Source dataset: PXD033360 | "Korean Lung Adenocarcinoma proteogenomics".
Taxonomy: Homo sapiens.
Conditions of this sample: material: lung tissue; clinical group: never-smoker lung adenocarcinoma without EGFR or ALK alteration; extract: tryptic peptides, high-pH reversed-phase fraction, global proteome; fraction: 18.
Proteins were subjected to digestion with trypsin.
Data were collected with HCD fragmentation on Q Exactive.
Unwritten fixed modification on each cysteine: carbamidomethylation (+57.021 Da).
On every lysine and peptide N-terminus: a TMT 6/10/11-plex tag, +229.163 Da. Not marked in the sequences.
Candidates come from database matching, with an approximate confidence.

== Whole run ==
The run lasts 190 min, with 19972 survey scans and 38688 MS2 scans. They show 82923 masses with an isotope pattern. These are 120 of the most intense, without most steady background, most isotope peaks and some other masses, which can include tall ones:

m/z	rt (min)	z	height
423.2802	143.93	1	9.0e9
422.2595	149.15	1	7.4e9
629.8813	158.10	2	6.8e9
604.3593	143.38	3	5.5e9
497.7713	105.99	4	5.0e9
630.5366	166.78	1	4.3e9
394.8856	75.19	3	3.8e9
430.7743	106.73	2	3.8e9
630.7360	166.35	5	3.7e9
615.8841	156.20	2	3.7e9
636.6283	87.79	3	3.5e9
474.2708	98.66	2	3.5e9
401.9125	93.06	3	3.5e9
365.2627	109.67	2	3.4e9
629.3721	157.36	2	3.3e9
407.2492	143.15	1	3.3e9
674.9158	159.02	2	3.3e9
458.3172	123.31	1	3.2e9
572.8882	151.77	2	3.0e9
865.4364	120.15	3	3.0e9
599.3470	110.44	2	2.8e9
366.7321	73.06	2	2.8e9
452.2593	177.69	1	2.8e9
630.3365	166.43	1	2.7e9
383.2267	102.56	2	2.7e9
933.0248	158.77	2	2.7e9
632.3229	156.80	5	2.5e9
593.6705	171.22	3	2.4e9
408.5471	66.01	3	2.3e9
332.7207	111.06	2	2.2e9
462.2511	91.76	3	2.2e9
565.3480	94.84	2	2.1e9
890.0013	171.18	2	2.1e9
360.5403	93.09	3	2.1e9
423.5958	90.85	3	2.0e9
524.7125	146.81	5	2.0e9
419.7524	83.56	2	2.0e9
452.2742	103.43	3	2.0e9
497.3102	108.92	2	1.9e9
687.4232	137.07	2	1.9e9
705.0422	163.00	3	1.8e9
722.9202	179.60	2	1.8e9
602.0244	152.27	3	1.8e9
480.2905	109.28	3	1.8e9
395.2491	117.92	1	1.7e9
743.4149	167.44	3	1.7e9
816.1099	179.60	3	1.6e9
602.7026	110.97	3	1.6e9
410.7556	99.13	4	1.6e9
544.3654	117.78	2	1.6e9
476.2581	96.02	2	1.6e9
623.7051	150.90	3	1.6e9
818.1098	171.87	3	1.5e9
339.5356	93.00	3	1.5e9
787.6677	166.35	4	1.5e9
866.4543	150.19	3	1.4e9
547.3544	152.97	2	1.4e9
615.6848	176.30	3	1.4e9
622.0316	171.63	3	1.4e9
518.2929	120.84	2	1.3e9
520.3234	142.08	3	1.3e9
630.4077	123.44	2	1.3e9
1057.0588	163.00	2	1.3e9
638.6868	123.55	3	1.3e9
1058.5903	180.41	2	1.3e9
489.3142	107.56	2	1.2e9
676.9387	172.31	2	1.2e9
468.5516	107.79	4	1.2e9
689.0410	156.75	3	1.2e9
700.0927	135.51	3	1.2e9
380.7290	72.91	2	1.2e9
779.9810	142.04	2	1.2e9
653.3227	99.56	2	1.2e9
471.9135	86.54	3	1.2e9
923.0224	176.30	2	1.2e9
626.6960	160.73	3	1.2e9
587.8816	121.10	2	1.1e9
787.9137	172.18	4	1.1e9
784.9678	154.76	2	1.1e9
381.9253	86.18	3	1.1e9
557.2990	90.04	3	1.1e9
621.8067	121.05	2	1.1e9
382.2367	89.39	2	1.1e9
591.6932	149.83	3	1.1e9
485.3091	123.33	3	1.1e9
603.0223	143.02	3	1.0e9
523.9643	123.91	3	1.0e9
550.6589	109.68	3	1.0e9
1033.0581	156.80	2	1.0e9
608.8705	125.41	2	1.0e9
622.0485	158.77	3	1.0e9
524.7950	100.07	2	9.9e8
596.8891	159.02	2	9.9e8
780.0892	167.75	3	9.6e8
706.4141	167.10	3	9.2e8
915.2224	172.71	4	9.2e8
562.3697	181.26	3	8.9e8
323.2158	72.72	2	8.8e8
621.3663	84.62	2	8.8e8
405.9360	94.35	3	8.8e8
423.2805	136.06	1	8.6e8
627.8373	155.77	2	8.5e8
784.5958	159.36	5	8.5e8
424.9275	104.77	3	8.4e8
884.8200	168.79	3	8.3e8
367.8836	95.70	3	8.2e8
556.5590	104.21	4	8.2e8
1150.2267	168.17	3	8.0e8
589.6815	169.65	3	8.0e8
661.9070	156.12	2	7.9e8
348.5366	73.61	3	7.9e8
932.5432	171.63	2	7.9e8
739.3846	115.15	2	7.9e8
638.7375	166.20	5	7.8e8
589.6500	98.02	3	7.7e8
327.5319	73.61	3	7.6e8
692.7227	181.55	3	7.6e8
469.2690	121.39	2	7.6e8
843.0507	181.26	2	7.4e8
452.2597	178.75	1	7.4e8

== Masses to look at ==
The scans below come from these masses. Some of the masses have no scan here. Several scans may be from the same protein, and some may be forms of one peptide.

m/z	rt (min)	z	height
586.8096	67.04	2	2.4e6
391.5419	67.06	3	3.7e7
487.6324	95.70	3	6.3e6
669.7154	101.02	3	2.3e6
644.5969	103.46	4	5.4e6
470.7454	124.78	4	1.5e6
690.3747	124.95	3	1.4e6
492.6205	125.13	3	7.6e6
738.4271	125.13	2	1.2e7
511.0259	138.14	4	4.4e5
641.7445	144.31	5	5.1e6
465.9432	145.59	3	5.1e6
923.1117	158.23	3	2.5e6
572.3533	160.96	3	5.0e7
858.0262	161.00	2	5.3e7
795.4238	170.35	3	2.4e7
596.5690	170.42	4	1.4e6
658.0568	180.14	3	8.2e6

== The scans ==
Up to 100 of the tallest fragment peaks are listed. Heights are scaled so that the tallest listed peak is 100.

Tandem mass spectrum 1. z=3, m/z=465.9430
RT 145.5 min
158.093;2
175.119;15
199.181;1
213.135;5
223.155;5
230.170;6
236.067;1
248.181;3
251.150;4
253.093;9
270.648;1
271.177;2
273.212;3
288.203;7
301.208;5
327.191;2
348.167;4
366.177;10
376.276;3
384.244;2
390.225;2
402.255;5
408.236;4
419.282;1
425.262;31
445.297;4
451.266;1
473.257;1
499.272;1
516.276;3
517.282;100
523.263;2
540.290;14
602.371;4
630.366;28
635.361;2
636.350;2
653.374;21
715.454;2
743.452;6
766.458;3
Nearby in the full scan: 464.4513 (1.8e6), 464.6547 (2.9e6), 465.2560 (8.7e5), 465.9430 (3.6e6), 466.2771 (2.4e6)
Putative peptide: ATDLILDHIR
Confidence: 0.99
What each peak is:
158.093 y1-NH3+
175.119 y1+
213.135 y3++
223.155 int(HI-CO)
230.170 whole tag
251.150 int(HI)
253.093 int(DH)
270.648 y4++
271.177 y2-NH3+
273.212 a1+
288.203 y2+
301.208 b1+
327.191 y5++
366.177 int(LDH)
384.244 b2-H2O+
402.255 b2+
408.236 y3-NH3+
425.262 y3+
499.272 b3-H2O+
517.282 b3+
523.263 y4-NH3+
540.290 y4+
602.371 a4+
630.366 b4+
635.361 y5-H2O+
636.350 y5-NH3+
653.374 y5+
715.454 a5+
743.452 b5+
766.458 y6+

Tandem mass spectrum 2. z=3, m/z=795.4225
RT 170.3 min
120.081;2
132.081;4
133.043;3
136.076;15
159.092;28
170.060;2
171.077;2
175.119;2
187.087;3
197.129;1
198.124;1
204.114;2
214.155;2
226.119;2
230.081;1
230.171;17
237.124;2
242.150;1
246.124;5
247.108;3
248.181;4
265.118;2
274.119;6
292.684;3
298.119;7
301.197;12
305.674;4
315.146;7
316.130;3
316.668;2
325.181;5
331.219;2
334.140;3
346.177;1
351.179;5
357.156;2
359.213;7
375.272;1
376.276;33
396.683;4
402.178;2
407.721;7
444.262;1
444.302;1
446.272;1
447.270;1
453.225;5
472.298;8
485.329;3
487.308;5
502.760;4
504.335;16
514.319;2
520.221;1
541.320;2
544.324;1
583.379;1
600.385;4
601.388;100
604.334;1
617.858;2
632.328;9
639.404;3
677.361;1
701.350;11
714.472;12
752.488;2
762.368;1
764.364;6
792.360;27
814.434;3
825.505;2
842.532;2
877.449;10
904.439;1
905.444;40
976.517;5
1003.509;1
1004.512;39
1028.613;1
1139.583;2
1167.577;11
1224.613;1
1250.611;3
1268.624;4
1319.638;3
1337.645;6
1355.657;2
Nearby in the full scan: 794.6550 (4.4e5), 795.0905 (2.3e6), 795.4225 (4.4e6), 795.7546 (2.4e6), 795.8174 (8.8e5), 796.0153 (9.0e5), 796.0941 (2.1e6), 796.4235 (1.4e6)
Putative peptide: ELCCLVYTSWQIPQK selected as M+1
Confidence: 0.99
What each peak is:
133.043 imm(C(cam))
136.076 imm(Y)
159.092 imm(W)
198.124 int(PQ-CO)
214.155 int(QI-CO)
226.119 int(PQ)
230.171 whole tag
237.124 int(YT-CO)
242.150 int(QI)
246.124 int(SW-CO)
247.108 int(YT-H2O)
265.118 int(YT)
274.119 int(SW)
292.684 y3-NH3++
301.197 y3++
315.146 int(WQ)
331.219 a1+
359.213 b1+
376.276 y1+
402.178 int(SWQ)
444.302 a2+
472.298 b2+
487.308 y2-NH3+
504.335 y2+
583.379 y3-H2O+
601.388 y3+
604.334 a3+
632.328 b3+
714.472 y4+
764.364 a4+
792.360 b4+
825.505 y5-NH3+
842.532 y5+
877.449 a5+
905.444 b5+
976.517 a6+
1004.512 b6+
1028.613 y6+
1139.583 a7+
1167.577 b7+
1250.611 b8-H2O+
1268.624 b8+
1337.645 b9-H2O+
1355.657 b9+

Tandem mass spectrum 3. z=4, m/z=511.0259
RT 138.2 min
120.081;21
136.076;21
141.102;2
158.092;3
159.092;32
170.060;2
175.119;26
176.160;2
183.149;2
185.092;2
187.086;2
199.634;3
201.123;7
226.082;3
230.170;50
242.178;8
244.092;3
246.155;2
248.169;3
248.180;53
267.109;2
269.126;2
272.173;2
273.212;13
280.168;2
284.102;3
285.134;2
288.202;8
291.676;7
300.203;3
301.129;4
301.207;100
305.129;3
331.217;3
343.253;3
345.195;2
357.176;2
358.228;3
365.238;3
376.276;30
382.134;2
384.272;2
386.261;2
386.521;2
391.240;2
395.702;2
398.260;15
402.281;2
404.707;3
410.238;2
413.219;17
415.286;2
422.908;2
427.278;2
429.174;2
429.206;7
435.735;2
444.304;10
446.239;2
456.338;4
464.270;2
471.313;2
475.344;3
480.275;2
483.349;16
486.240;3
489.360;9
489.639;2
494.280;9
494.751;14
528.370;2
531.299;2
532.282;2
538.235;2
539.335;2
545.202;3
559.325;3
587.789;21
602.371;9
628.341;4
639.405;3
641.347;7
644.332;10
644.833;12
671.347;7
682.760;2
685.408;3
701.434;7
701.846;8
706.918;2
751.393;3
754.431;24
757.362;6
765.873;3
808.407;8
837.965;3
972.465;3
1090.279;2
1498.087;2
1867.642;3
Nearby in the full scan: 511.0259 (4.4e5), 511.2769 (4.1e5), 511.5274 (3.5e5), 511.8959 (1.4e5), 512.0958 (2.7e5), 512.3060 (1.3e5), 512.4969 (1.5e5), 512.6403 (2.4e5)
Putative peptide: APIQDIWYHEDRIR
Confidence: 0.99
What each peak is:
136.076 imm(Y)
158.092 y1-NH3+
159.092 imm(W)
175.119 y1+
230.170 whole tag
244.092 int(QD)
267.109 int(HE)
273.212 a1+
280.168 y4++
288.202 y2+
301.129 int(YH)
301.207 b1+
357.176 int(IQD)
382.134 int(HED)
398.260 b2+
404.707 y6-NH3++
413.219 y6++
427.278 y3-NH3+
444.304 y3+
483.349 a3+
486.240 y7-NH3++
494.751 y7++
538.235 int(HEDR)
545.202 int(YHED)
559.325 y4+
587.789 y8++
639.405 b4+
644.332 y9++
644.833 y9++ isotope
671.347 y5-NH3+
701.846 y10++
754.431 b5+
757.362 y11-NH3++
765.873 y11++
808.407 y6-NH3+

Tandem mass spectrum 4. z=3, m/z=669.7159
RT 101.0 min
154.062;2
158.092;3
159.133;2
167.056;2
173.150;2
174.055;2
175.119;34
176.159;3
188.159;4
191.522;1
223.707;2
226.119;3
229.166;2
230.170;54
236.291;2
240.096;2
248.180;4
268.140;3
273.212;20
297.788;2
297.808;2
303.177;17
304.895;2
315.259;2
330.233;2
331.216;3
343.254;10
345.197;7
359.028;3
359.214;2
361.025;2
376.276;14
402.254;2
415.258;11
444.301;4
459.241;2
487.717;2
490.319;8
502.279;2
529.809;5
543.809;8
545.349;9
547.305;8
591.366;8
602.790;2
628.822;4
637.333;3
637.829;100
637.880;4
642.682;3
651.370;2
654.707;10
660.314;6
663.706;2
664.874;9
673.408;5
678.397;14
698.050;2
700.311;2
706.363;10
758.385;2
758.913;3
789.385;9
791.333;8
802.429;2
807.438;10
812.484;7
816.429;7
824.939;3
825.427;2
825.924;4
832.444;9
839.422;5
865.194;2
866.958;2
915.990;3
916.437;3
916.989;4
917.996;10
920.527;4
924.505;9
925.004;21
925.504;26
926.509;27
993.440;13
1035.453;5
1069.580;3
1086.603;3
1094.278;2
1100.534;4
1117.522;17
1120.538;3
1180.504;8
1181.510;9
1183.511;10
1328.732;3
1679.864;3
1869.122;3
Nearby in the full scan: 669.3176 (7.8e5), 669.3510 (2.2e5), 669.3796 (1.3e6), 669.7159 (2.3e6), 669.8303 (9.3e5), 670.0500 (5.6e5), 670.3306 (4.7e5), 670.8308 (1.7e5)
Putative peptide: LTTQRQEIESTNK selected as M+1
Confidence: 0.99
What each peak is:
230.170 whole tag
315.259 a1+
343.254 b1+
376.276 y1+
415.258 b5++
444.301 b2+
490.319 y2+
543.809 b7++
545.349 b3+
591.366 y3+
663.706 parent-NH3+++
664.874 b9++
673.408 b4+
678.397 y4+
758.913 b11++
807.438 y5+
812.484 b5-NH3+
832.444 y12++
920.527 y6+
1069.580 b7-NH3+
1086.603 b7+
1328.732 b9+

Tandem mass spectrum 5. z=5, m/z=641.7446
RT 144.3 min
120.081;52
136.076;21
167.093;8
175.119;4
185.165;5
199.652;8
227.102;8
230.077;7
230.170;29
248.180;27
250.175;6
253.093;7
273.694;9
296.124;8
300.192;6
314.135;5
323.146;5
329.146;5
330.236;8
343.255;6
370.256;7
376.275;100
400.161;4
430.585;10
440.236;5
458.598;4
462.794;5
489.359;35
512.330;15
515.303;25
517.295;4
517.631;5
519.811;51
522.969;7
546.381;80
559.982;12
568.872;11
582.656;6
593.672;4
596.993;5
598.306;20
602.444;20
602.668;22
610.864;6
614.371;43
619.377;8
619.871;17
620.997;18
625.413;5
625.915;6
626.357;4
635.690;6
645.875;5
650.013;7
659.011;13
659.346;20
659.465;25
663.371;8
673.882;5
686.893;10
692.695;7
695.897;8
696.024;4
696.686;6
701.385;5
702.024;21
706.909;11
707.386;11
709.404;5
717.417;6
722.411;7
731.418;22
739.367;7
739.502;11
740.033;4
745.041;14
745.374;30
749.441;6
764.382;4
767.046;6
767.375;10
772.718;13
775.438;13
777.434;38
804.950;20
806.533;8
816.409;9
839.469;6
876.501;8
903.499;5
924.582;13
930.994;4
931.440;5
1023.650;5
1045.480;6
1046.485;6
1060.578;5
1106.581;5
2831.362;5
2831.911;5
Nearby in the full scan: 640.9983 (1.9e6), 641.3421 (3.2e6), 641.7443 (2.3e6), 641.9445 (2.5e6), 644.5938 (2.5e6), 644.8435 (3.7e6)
Putative peptide: not identified

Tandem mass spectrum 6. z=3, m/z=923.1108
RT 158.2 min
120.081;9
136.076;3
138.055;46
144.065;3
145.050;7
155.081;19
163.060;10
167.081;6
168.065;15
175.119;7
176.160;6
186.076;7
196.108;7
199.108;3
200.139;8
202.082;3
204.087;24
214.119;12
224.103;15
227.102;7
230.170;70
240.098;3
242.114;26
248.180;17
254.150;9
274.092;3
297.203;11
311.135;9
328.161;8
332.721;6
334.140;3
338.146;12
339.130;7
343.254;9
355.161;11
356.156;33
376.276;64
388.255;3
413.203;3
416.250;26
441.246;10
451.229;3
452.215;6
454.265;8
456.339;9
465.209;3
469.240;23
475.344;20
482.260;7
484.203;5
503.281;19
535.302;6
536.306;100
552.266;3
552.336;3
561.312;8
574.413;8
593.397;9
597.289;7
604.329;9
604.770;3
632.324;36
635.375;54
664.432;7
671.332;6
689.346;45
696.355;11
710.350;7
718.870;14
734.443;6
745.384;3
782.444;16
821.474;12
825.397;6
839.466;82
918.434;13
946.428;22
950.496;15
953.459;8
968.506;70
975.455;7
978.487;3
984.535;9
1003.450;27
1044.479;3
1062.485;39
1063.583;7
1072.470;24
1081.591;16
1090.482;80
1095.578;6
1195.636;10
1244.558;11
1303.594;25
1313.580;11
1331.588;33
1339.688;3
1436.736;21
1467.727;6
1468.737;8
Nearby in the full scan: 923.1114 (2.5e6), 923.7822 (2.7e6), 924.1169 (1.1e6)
Putative peptide: WSEGPCGSPGSPGSNIEGFVCK
Confidence: 0.99
What each peak is:
120.081 imm(F)
155.081 int(GP)
202.082 int(SN)
224.103 int(GSP-H2O)
230.170 whole tag
242.114 int(GSP)
334.140 int(EGF)
356.156 int(PGSN)
376.276 y1+
388.255 a1+
416.250 b1+
469.240 int(PGSNI)
503.281 b2+
536.306 y2+
604.329 a3+
632.324 b3+
635.375 y3+
671.332 b4-H2O+
689.346 b4+
718.870 y11++
782.444 y4+
839.466 y5+
918.434 a6+
946.428 b6+
950.496 y6-H2O+
968.506 y6+
975.455 a7+
1003.450 b7+
1062.485 a8+
1063.583 y7-H2O+
1072.470 b8-H2O+
1081.591 y7+
1090.482 b8+
1195.636 y8+
1244.558 b10+
1303.594 a11+
1313.580 b11-H2O+
1331.588 b11+
1339.688 y10+
1436.736 y11+

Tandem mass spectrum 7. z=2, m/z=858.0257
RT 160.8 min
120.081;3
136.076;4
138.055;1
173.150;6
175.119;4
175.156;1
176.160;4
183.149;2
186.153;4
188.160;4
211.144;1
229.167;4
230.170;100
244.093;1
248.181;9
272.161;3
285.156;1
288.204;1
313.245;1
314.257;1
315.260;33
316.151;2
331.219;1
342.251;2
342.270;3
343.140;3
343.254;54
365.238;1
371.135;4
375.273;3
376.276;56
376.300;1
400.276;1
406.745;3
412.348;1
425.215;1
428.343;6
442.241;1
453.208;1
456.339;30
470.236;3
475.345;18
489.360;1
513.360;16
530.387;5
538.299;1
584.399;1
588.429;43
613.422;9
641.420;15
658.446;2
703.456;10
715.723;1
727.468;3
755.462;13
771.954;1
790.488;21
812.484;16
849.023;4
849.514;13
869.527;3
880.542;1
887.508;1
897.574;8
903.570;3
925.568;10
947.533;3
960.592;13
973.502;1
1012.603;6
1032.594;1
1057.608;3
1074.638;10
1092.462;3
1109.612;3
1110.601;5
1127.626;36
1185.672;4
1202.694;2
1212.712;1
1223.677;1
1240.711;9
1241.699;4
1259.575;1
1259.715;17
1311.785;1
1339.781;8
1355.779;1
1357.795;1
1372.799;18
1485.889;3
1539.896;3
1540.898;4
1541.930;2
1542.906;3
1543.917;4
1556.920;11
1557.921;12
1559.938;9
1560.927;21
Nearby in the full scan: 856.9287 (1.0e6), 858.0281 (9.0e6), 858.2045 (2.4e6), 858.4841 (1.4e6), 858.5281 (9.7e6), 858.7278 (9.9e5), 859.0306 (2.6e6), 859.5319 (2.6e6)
Putative peptide: ILGQNGISDLVK
Confidence: 0.99
What each peak is:
230.170 whole tag
285.156 int(NGI)
315.260 a1+
316.151 int(ISD)
343.254 b1+
376.276 y1+
428.343 a2+
456.339 b2+
475.345 y2+
513.360 b3+
588.429 y3+
613.422 a4+
641.420 b4+
703.456 y4+
727.468 a5+
755.462 b5+
790.488 y5+
812.484 b6+
849.023 parent-H2O++
849.514 parent-NH3++
897.574 a7+
903.570 y6+
925.568 b7+
960.592 y7+
1012.603 b8+
1057.608 y8-NH3+
1074.638 y8+
1109.612 b9-H2O+
1110.601 b9-NH3+
1127.626 b9+
1185.672 y9-NH3+
1202.694 y9+
1212.712 a10+
1223.677 b10-NH3+
1240.711 b10+
1241.699 y10-H2O+
1259.715 y10+
1311.785 a11+
1339.781 b11+
1355.779 y11-NH3+
1372.799 y11+

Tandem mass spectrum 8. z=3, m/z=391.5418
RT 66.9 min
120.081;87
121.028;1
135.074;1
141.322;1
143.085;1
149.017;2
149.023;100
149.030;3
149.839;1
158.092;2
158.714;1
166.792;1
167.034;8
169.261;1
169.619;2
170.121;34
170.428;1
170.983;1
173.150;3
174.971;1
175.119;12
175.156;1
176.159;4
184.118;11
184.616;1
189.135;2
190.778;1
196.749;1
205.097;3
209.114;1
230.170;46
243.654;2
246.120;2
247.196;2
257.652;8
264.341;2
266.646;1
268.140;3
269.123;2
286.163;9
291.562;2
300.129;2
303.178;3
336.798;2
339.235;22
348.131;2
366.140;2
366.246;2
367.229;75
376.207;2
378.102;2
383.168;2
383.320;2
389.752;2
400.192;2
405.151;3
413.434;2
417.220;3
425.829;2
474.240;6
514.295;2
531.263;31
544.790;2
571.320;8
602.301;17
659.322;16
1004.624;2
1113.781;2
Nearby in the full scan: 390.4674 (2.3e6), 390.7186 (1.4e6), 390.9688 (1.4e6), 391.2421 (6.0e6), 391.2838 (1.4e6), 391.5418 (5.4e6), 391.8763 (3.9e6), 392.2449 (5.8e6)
Putative peptide: HFGAGGNQR
Confidence: 0.99
What each peak is:
120.081 imm(F)
158.092 y1-NH3+
175.119 y1+
184.118 b1++
205.097 int(FG)
209.114 y3++
230.170 whole tag
257.652 b2++
286.163 b3++
300.129 int(GNQ)
303.178 y2+
339.235 a1+
367.229 b1+
400.192 y3-NH3+
417.220 y3+
474.240 y4+
514.295 b2+
531.263 y5+
571.320 b3+
602.301 y6+
659.322 y7+

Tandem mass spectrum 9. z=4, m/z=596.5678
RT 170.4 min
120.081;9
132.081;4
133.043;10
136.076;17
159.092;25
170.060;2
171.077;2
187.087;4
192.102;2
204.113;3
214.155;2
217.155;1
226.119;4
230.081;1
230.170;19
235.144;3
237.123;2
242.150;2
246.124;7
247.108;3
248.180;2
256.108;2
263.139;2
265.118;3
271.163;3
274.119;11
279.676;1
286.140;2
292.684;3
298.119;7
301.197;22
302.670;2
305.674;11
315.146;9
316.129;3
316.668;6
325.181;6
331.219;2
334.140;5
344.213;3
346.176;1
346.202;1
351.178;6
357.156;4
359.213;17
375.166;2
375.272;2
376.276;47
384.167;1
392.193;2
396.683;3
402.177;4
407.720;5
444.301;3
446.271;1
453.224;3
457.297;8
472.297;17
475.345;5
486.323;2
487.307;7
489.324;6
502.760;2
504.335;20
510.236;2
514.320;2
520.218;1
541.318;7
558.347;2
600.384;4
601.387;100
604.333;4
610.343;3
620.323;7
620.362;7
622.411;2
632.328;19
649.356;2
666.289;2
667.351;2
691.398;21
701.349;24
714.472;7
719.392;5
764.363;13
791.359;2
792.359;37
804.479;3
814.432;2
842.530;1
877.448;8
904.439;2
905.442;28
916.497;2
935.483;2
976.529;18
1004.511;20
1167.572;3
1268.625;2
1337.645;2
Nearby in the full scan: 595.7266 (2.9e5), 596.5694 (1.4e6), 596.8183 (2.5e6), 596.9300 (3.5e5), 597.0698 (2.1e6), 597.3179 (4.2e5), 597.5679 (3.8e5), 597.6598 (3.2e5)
Putative peptide: ELCCLVYTSWQIPQK
Confidence: 0.99
What each peak is:
133.043 imm(C(cam))
136.076 imm(Y)
159.092 imm(W)
214.155 int(QI-CO)
226.119 int(PQ)
230.170 whole tag
235.144 int(VY-CO)
237.123 int(YT-CO)
242.150 int(QI)
246.124 int(SW-CO)
247.108 int(YT-H2O)
256.108 int(SW-H2O)
263.139 int(VY)
265.118 int(YT)
274.119 int(SW)
292.684 y3-NH3++
301.197 y3++
315.146 int(WQ)
331.219 a1+
357.156 int(TSW-H2O)
359.213 b1+
375.166 int(TSW)
376.276 y1+
384.167 int(SWQ-H2O)
402.177 int(SWQ)
444.301 a2+
472.297 b2+
486.323 y2-H2O+
487.307 y2-NH3+
504.335 y2+
601.387 y3+
604.333 a3+
632.328 b3+
714.472 y4+
764.363 a4+
792.359 b4+
842.530 y5+
877.448 a5+
905.442 b5+
1004.511 b6+
1167.572 b7+
1268.625 b8+
1337.645 b9-H2O+

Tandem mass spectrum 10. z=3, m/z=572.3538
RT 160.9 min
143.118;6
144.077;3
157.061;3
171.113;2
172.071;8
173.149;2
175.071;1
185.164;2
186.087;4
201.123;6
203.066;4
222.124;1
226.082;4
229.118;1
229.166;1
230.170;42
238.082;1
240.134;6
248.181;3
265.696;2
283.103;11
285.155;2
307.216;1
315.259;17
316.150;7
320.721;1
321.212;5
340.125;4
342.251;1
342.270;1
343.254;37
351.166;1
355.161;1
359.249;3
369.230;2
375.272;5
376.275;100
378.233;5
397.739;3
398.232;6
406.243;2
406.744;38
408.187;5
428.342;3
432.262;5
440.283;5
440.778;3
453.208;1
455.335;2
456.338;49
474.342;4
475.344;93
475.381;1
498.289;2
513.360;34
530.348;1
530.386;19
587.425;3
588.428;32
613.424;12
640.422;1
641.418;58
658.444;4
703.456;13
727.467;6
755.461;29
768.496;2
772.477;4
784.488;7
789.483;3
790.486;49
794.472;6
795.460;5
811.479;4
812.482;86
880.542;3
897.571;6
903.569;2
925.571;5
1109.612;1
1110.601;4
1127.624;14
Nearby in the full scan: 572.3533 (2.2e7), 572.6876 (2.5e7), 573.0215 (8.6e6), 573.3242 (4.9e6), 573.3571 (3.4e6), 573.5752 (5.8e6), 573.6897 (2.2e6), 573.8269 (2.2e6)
The same neutral mass as scan 7, at another charge and at about the same time. Recurring here: scan 7's b7+, b9+, y1+, y2+, y3+, y4+, y5+ and y6+.
Putative peptide: ILGQNGISDLVK
Confidence: 0.99
What each peak is:
143.118 int(LG-CO)
144.077 int(NG-CO)
171.113 int(LG)
172.071 int(NG)
175.071 int(SD-CO)
186.087 int(GQ)
201.123 int(IS)
203.066 int(SD)
229.118 int(DL)
230.170 whole tag
285.155 int(NGI)
315.259 a1+
316.150 int(ISD)
343.254 b1+
359.249 y1-NH3+
376.275 y1+
428.342 a2+
456.338 b2+
475.344 y2+
513.360 b3+
588.428 y3+
613.424 a4+
641.418 b4+
703.456 y4+
727.467 a5+
755.461 b5+
772.477 y5-H2O+
784.488 a6+
790.486 y5+
794.472 b6-H2O+
795.460 b6-NH3+
812.482 b6+
897.571 a7+
903.569 y6+
925.571 b7+
1109.612 b9-H2O+
1110.601 b9-NH3+
1127.624 b9+

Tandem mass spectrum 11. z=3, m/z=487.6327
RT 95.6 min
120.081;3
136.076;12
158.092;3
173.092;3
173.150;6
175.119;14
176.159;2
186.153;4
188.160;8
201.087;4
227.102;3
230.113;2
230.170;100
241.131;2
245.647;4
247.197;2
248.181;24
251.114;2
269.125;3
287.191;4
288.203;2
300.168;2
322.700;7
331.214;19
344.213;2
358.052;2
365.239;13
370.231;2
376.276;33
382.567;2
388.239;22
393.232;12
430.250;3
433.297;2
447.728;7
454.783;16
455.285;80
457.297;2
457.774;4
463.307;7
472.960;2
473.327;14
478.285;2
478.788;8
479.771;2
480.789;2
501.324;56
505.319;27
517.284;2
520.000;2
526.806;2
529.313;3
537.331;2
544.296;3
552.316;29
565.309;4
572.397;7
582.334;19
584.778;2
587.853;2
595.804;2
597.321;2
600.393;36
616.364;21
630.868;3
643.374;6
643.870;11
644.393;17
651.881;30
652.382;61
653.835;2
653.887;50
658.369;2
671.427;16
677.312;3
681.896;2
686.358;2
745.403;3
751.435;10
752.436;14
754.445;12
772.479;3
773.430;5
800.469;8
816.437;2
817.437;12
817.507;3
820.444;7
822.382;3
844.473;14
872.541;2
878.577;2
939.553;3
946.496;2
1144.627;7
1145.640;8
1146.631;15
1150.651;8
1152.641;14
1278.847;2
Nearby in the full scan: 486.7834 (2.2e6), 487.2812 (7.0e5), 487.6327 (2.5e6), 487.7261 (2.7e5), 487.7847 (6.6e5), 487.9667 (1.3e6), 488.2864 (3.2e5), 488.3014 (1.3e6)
Putative peptide: GTLVAEREK
Confidence: 0.99
What each peak is:
230.170 whole tag
287.191 b1+
322.700 y3-NH3++
331.214 y3++
370.231 b2-H2O+
376.276 y1+
388.239 b2+
473.327 a3+
478.788 b7++
480.789 y6++
501.324 b3+
505.319 y2+
537.331 y7++
572.397 a4+
587.853 y8++
600.393 b4+
644.393 y3-NH3+
671.427 b5+
772.479 a6+
773.430 y4-NH3+
800.469 b6+
844.473 y5-NH3+
939.553 b7-NH3+

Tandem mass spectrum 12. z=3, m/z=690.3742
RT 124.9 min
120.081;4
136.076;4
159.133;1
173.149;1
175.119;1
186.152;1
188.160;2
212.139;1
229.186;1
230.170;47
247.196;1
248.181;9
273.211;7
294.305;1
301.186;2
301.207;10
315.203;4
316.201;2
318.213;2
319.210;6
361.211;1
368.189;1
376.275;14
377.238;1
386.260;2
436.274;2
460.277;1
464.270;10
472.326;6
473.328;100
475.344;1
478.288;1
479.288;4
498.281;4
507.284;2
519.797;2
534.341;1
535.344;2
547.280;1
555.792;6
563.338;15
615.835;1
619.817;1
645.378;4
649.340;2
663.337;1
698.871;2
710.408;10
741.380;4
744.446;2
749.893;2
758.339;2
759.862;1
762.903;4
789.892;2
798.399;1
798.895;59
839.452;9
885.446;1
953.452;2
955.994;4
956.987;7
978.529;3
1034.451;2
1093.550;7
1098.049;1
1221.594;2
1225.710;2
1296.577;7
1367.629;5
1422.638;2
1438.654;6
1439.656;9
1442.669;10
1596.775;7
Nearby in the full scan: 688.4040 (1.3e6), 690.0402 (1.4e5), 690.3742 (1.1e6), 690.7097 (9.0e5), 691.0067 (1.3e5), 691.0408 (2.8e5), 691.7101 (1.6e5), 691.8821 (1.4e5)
Putative peptide: AYVFERDQSVGDPK
Confidence: 0.99
What each peak is:
120.081 imm(F)
136.076 imm(Y)
230.170 whole tag
273.211 a1+
301.207 b1+
376.275 y1+
436.274 a2+
464.270 b2+
473.328 y2+
498.281 b6++
535.344 a3+
547.280 b7-NH3++
555.792 b7++
563.338 b3+
615.835 y9++
619.817 b8++
645.378 y4+
663.337 b9++
710.408 b4+
741.380 b11++
744.446 y5+
789.892 b12-H2O++
798.895 b12++
839.452 b5+
978.529 b6-NH3+
1093.550 b7-NH3+
1596.775 b12+

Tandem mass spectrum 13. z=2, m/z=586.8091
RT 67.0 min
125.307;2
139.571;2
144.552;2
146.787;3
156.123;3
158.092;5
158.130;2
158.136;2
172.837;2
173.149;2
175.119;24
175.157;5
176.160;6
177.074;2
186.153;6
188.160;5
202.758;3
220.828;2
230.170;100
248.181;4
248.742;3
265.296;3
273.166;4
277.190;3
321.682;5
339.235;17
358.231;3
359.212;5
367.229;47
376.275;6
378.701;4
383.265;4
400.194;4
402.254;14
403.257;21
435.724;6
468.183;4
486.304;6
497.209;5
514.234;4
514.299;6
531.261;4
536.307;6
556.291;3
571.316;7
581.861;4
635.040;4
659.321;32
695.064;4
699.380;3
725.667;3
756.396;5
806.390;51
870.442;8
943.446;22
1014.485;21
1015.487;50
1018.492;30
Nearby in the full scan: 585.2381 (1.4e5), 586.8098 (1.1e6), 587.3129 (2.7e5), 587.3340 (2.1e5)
Same neutral mass as scan 8, in a different charge state and at about the same time. The peaks in common include scan 8's b1+, b2+, b3+, y1+, y5+ and y7+.
Putative peptide: HFGAGGNQR
Confidence: 0.99
What each peak is:
158.092 y1-NH3+
175.119 y1+
230.170 whole tag
321.682 b4++
339.235 a1+
367.229 b1+
378.701 b6++
400.194 y3-NH3+
435.724 b7++
486.304 a2+
514.234 y5-NH3+
514.299 b2+
531.261 y5+
571.316 b3+
659.321 y7+
699.380 b5+
756.396 b6+
806.390 y8+
870.442 b7+

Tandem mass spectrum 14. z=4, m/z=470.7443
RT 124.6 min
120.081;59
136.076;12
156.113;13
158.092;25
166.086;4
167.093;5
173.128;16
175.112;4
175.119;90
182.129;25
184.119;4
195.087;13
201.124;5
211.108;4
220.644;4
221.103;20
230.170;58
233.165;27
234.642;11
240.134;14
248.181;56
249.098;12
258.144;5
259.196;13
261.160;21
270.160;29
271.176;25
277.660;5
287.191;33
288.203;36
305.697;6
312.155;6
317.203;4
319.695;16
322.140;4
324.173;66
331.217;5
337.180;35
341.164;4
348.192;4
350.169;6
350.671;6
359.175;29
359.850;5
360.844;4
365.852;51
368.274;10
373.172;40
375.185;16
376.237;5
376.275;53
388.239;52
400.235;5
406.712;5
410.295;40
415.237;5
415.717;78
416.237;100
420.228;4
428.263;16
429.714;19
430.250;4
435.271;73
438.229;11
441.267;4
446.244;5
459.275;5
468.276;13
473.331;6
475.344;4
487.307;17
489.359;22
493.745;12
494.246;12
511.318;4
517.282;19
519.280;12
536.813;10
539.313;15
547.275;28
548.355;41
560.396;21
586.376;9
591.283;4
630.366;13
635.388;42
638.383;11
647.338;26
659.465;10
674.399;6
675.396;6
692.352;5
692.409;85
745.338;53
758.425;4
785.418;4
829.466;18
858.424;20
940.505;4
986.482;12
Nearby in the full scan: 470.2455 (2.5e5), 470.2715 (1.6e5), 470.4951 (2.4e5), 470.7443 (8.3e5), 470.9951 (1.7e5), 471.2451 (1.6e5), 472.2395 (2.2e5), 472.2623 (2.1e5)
Putative peptide: GEMM[+15.9949]DLQHGSLFLR selected as M+1
Confidence: 0.90
What each peak is:
120.081 imm(F)
158.092 y1-NH3+
175.119 y1+
230.170 whole tag
240.134 int(GSL-H2O)
258.144 int(GSL)
259.196 a1+
271.176 y2-NH3+
287.191 b1+
288.203 y2+
348.192 int(SLF)
388.239 a2+
415.237 y7++
416.237 b2+
435.271 y3+
519.280 a3+
547.275 b3+
548.355 y4+
635.388 y5+
674.399 y6-H2O+
675.396 y6-H2O+ isotope
692.409 y6+
745.338 b5-CH4SO+
829.466 y7+
858.424 b6-CH4SO+
940.505 y8-NH3+
986.482 b7-CH4SO+

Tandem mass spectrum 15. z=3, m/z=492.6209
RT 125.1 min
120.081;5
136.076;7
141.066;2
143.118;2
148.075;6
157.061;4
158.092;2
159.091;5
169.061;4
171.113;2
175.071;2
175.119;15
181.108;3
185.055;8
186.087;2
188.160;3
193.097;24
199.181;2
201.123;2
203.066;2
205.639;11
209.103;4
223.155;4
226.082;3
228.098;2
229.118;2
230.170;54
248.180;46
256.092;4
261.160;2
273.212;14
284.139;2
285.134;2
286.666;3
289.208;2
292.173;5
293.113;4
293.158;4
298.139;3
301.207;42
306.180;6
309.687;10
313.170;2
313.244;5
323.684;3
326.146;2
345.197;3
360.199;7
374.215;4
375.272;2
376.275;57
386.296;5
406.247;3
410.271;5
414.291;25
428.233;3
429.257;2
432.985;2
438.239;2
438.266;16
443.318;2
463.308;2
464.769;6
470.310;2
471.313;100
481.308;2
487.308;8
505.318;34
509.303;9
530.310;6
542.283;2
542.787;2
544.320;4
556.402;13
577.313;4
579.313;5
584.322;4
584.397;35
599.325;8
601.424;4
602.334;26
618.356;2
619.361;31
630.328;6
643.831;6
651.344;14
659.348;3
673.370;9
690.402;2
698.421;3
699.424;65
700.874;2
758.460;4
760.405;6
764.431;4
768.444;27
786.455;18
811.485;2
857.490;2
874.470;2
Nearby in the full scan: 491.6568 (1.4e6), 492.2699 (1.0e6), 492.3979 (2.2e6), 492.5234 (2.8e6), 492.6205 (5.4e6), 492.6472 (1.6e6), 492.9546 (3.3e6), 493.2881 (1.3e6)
Putative peptide: ALGLDSANEK
Confidence: 0.99
What each peak is:
143.118 int(LG-CO)
158.092 int(AN-CO)
171.113 int(LG)
175.071 int(DS-CO)
185.055 int(DS-H2O)
186.087 int(AN)
201.123 int(LD-CO)
203.066 int(DS)
229.118 int(LD)
230.170 whole tag
273.212 a1+
301.207 b1+
376.275 y1+
386.296 a2+
414.291 b2+
443.318 a3+
471.313 b3+
487.308 y2-H2O+
505.318 y2+
556.402 a4+
584.397 b4+
602.334 y3-NH3+
619.361 y3+
673.370 y4-NH3+
690.402 y4+
699.424 b5+
758.460 a6+
760.405 y5-NH3+
768.444 b6-H2O+
786.455 b6+
857.490 b7+

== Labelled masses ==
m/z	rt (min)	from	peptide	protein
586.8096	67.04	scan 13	HFGAGGNQR	VPS35
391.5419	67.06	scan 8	HFGAGGNQR	VPS35
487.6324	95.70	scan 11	GTLVAEREK	CORO1B
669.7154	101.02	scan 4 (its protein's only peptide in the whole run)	LTTQRQEIESTNK selected as M+1	ITSN1 (rests on one peptide)
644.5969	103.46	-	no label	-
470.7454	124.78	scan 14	GEMM[+15.9949]DLQHGSLFLR selected as M+1	LDHA
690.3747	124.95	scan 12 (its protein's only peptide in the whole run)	AYVFERDQSVGDPK	SCARB2 (rests on one peptide)
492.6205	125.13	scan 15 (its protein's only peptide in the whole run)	ALGLDSANEK	FKBP5 (rests on one peptide)
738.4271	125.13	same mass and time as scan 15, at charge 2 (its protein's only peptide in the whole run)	ALGLDSANEK	FKBP5 (rests on one peptide)
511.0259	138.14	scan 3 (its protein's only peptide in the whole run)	APIQDIWYHEDRIR	MRPS23 (rests on one peptide)
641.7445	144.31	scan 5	no label	-
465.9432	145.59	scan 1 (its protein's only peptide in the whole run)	ATDLILDHIR	PTRH1 (rests on one peptide)
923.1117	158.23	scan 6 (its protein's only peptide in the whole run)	WSEGPCGSPGSPGSNIEGFVCK	CD93 (rests on one peptide)
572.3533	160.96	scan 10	ILGQNGISDLVK	LDHA
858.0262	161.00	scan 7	ILGQNGISDLVK	LDHA
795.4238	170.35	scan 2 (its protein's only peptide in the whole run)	ELCCLVYTSWQIPQK selected as M+1	CCL18 (rests on one peptide)
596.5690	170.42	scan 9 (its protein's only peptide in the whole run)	ELCCLVYTSWQIPQK	CCL18 (rests on one peptide)
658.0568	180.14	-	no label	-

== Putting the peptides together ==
- Scans 7, 10 and 14: 2 peptides of L-lactate dehydrogenase A chain (LDHA, P00338). These scans cover residues 60-73 and 294-305 of its 332 residues.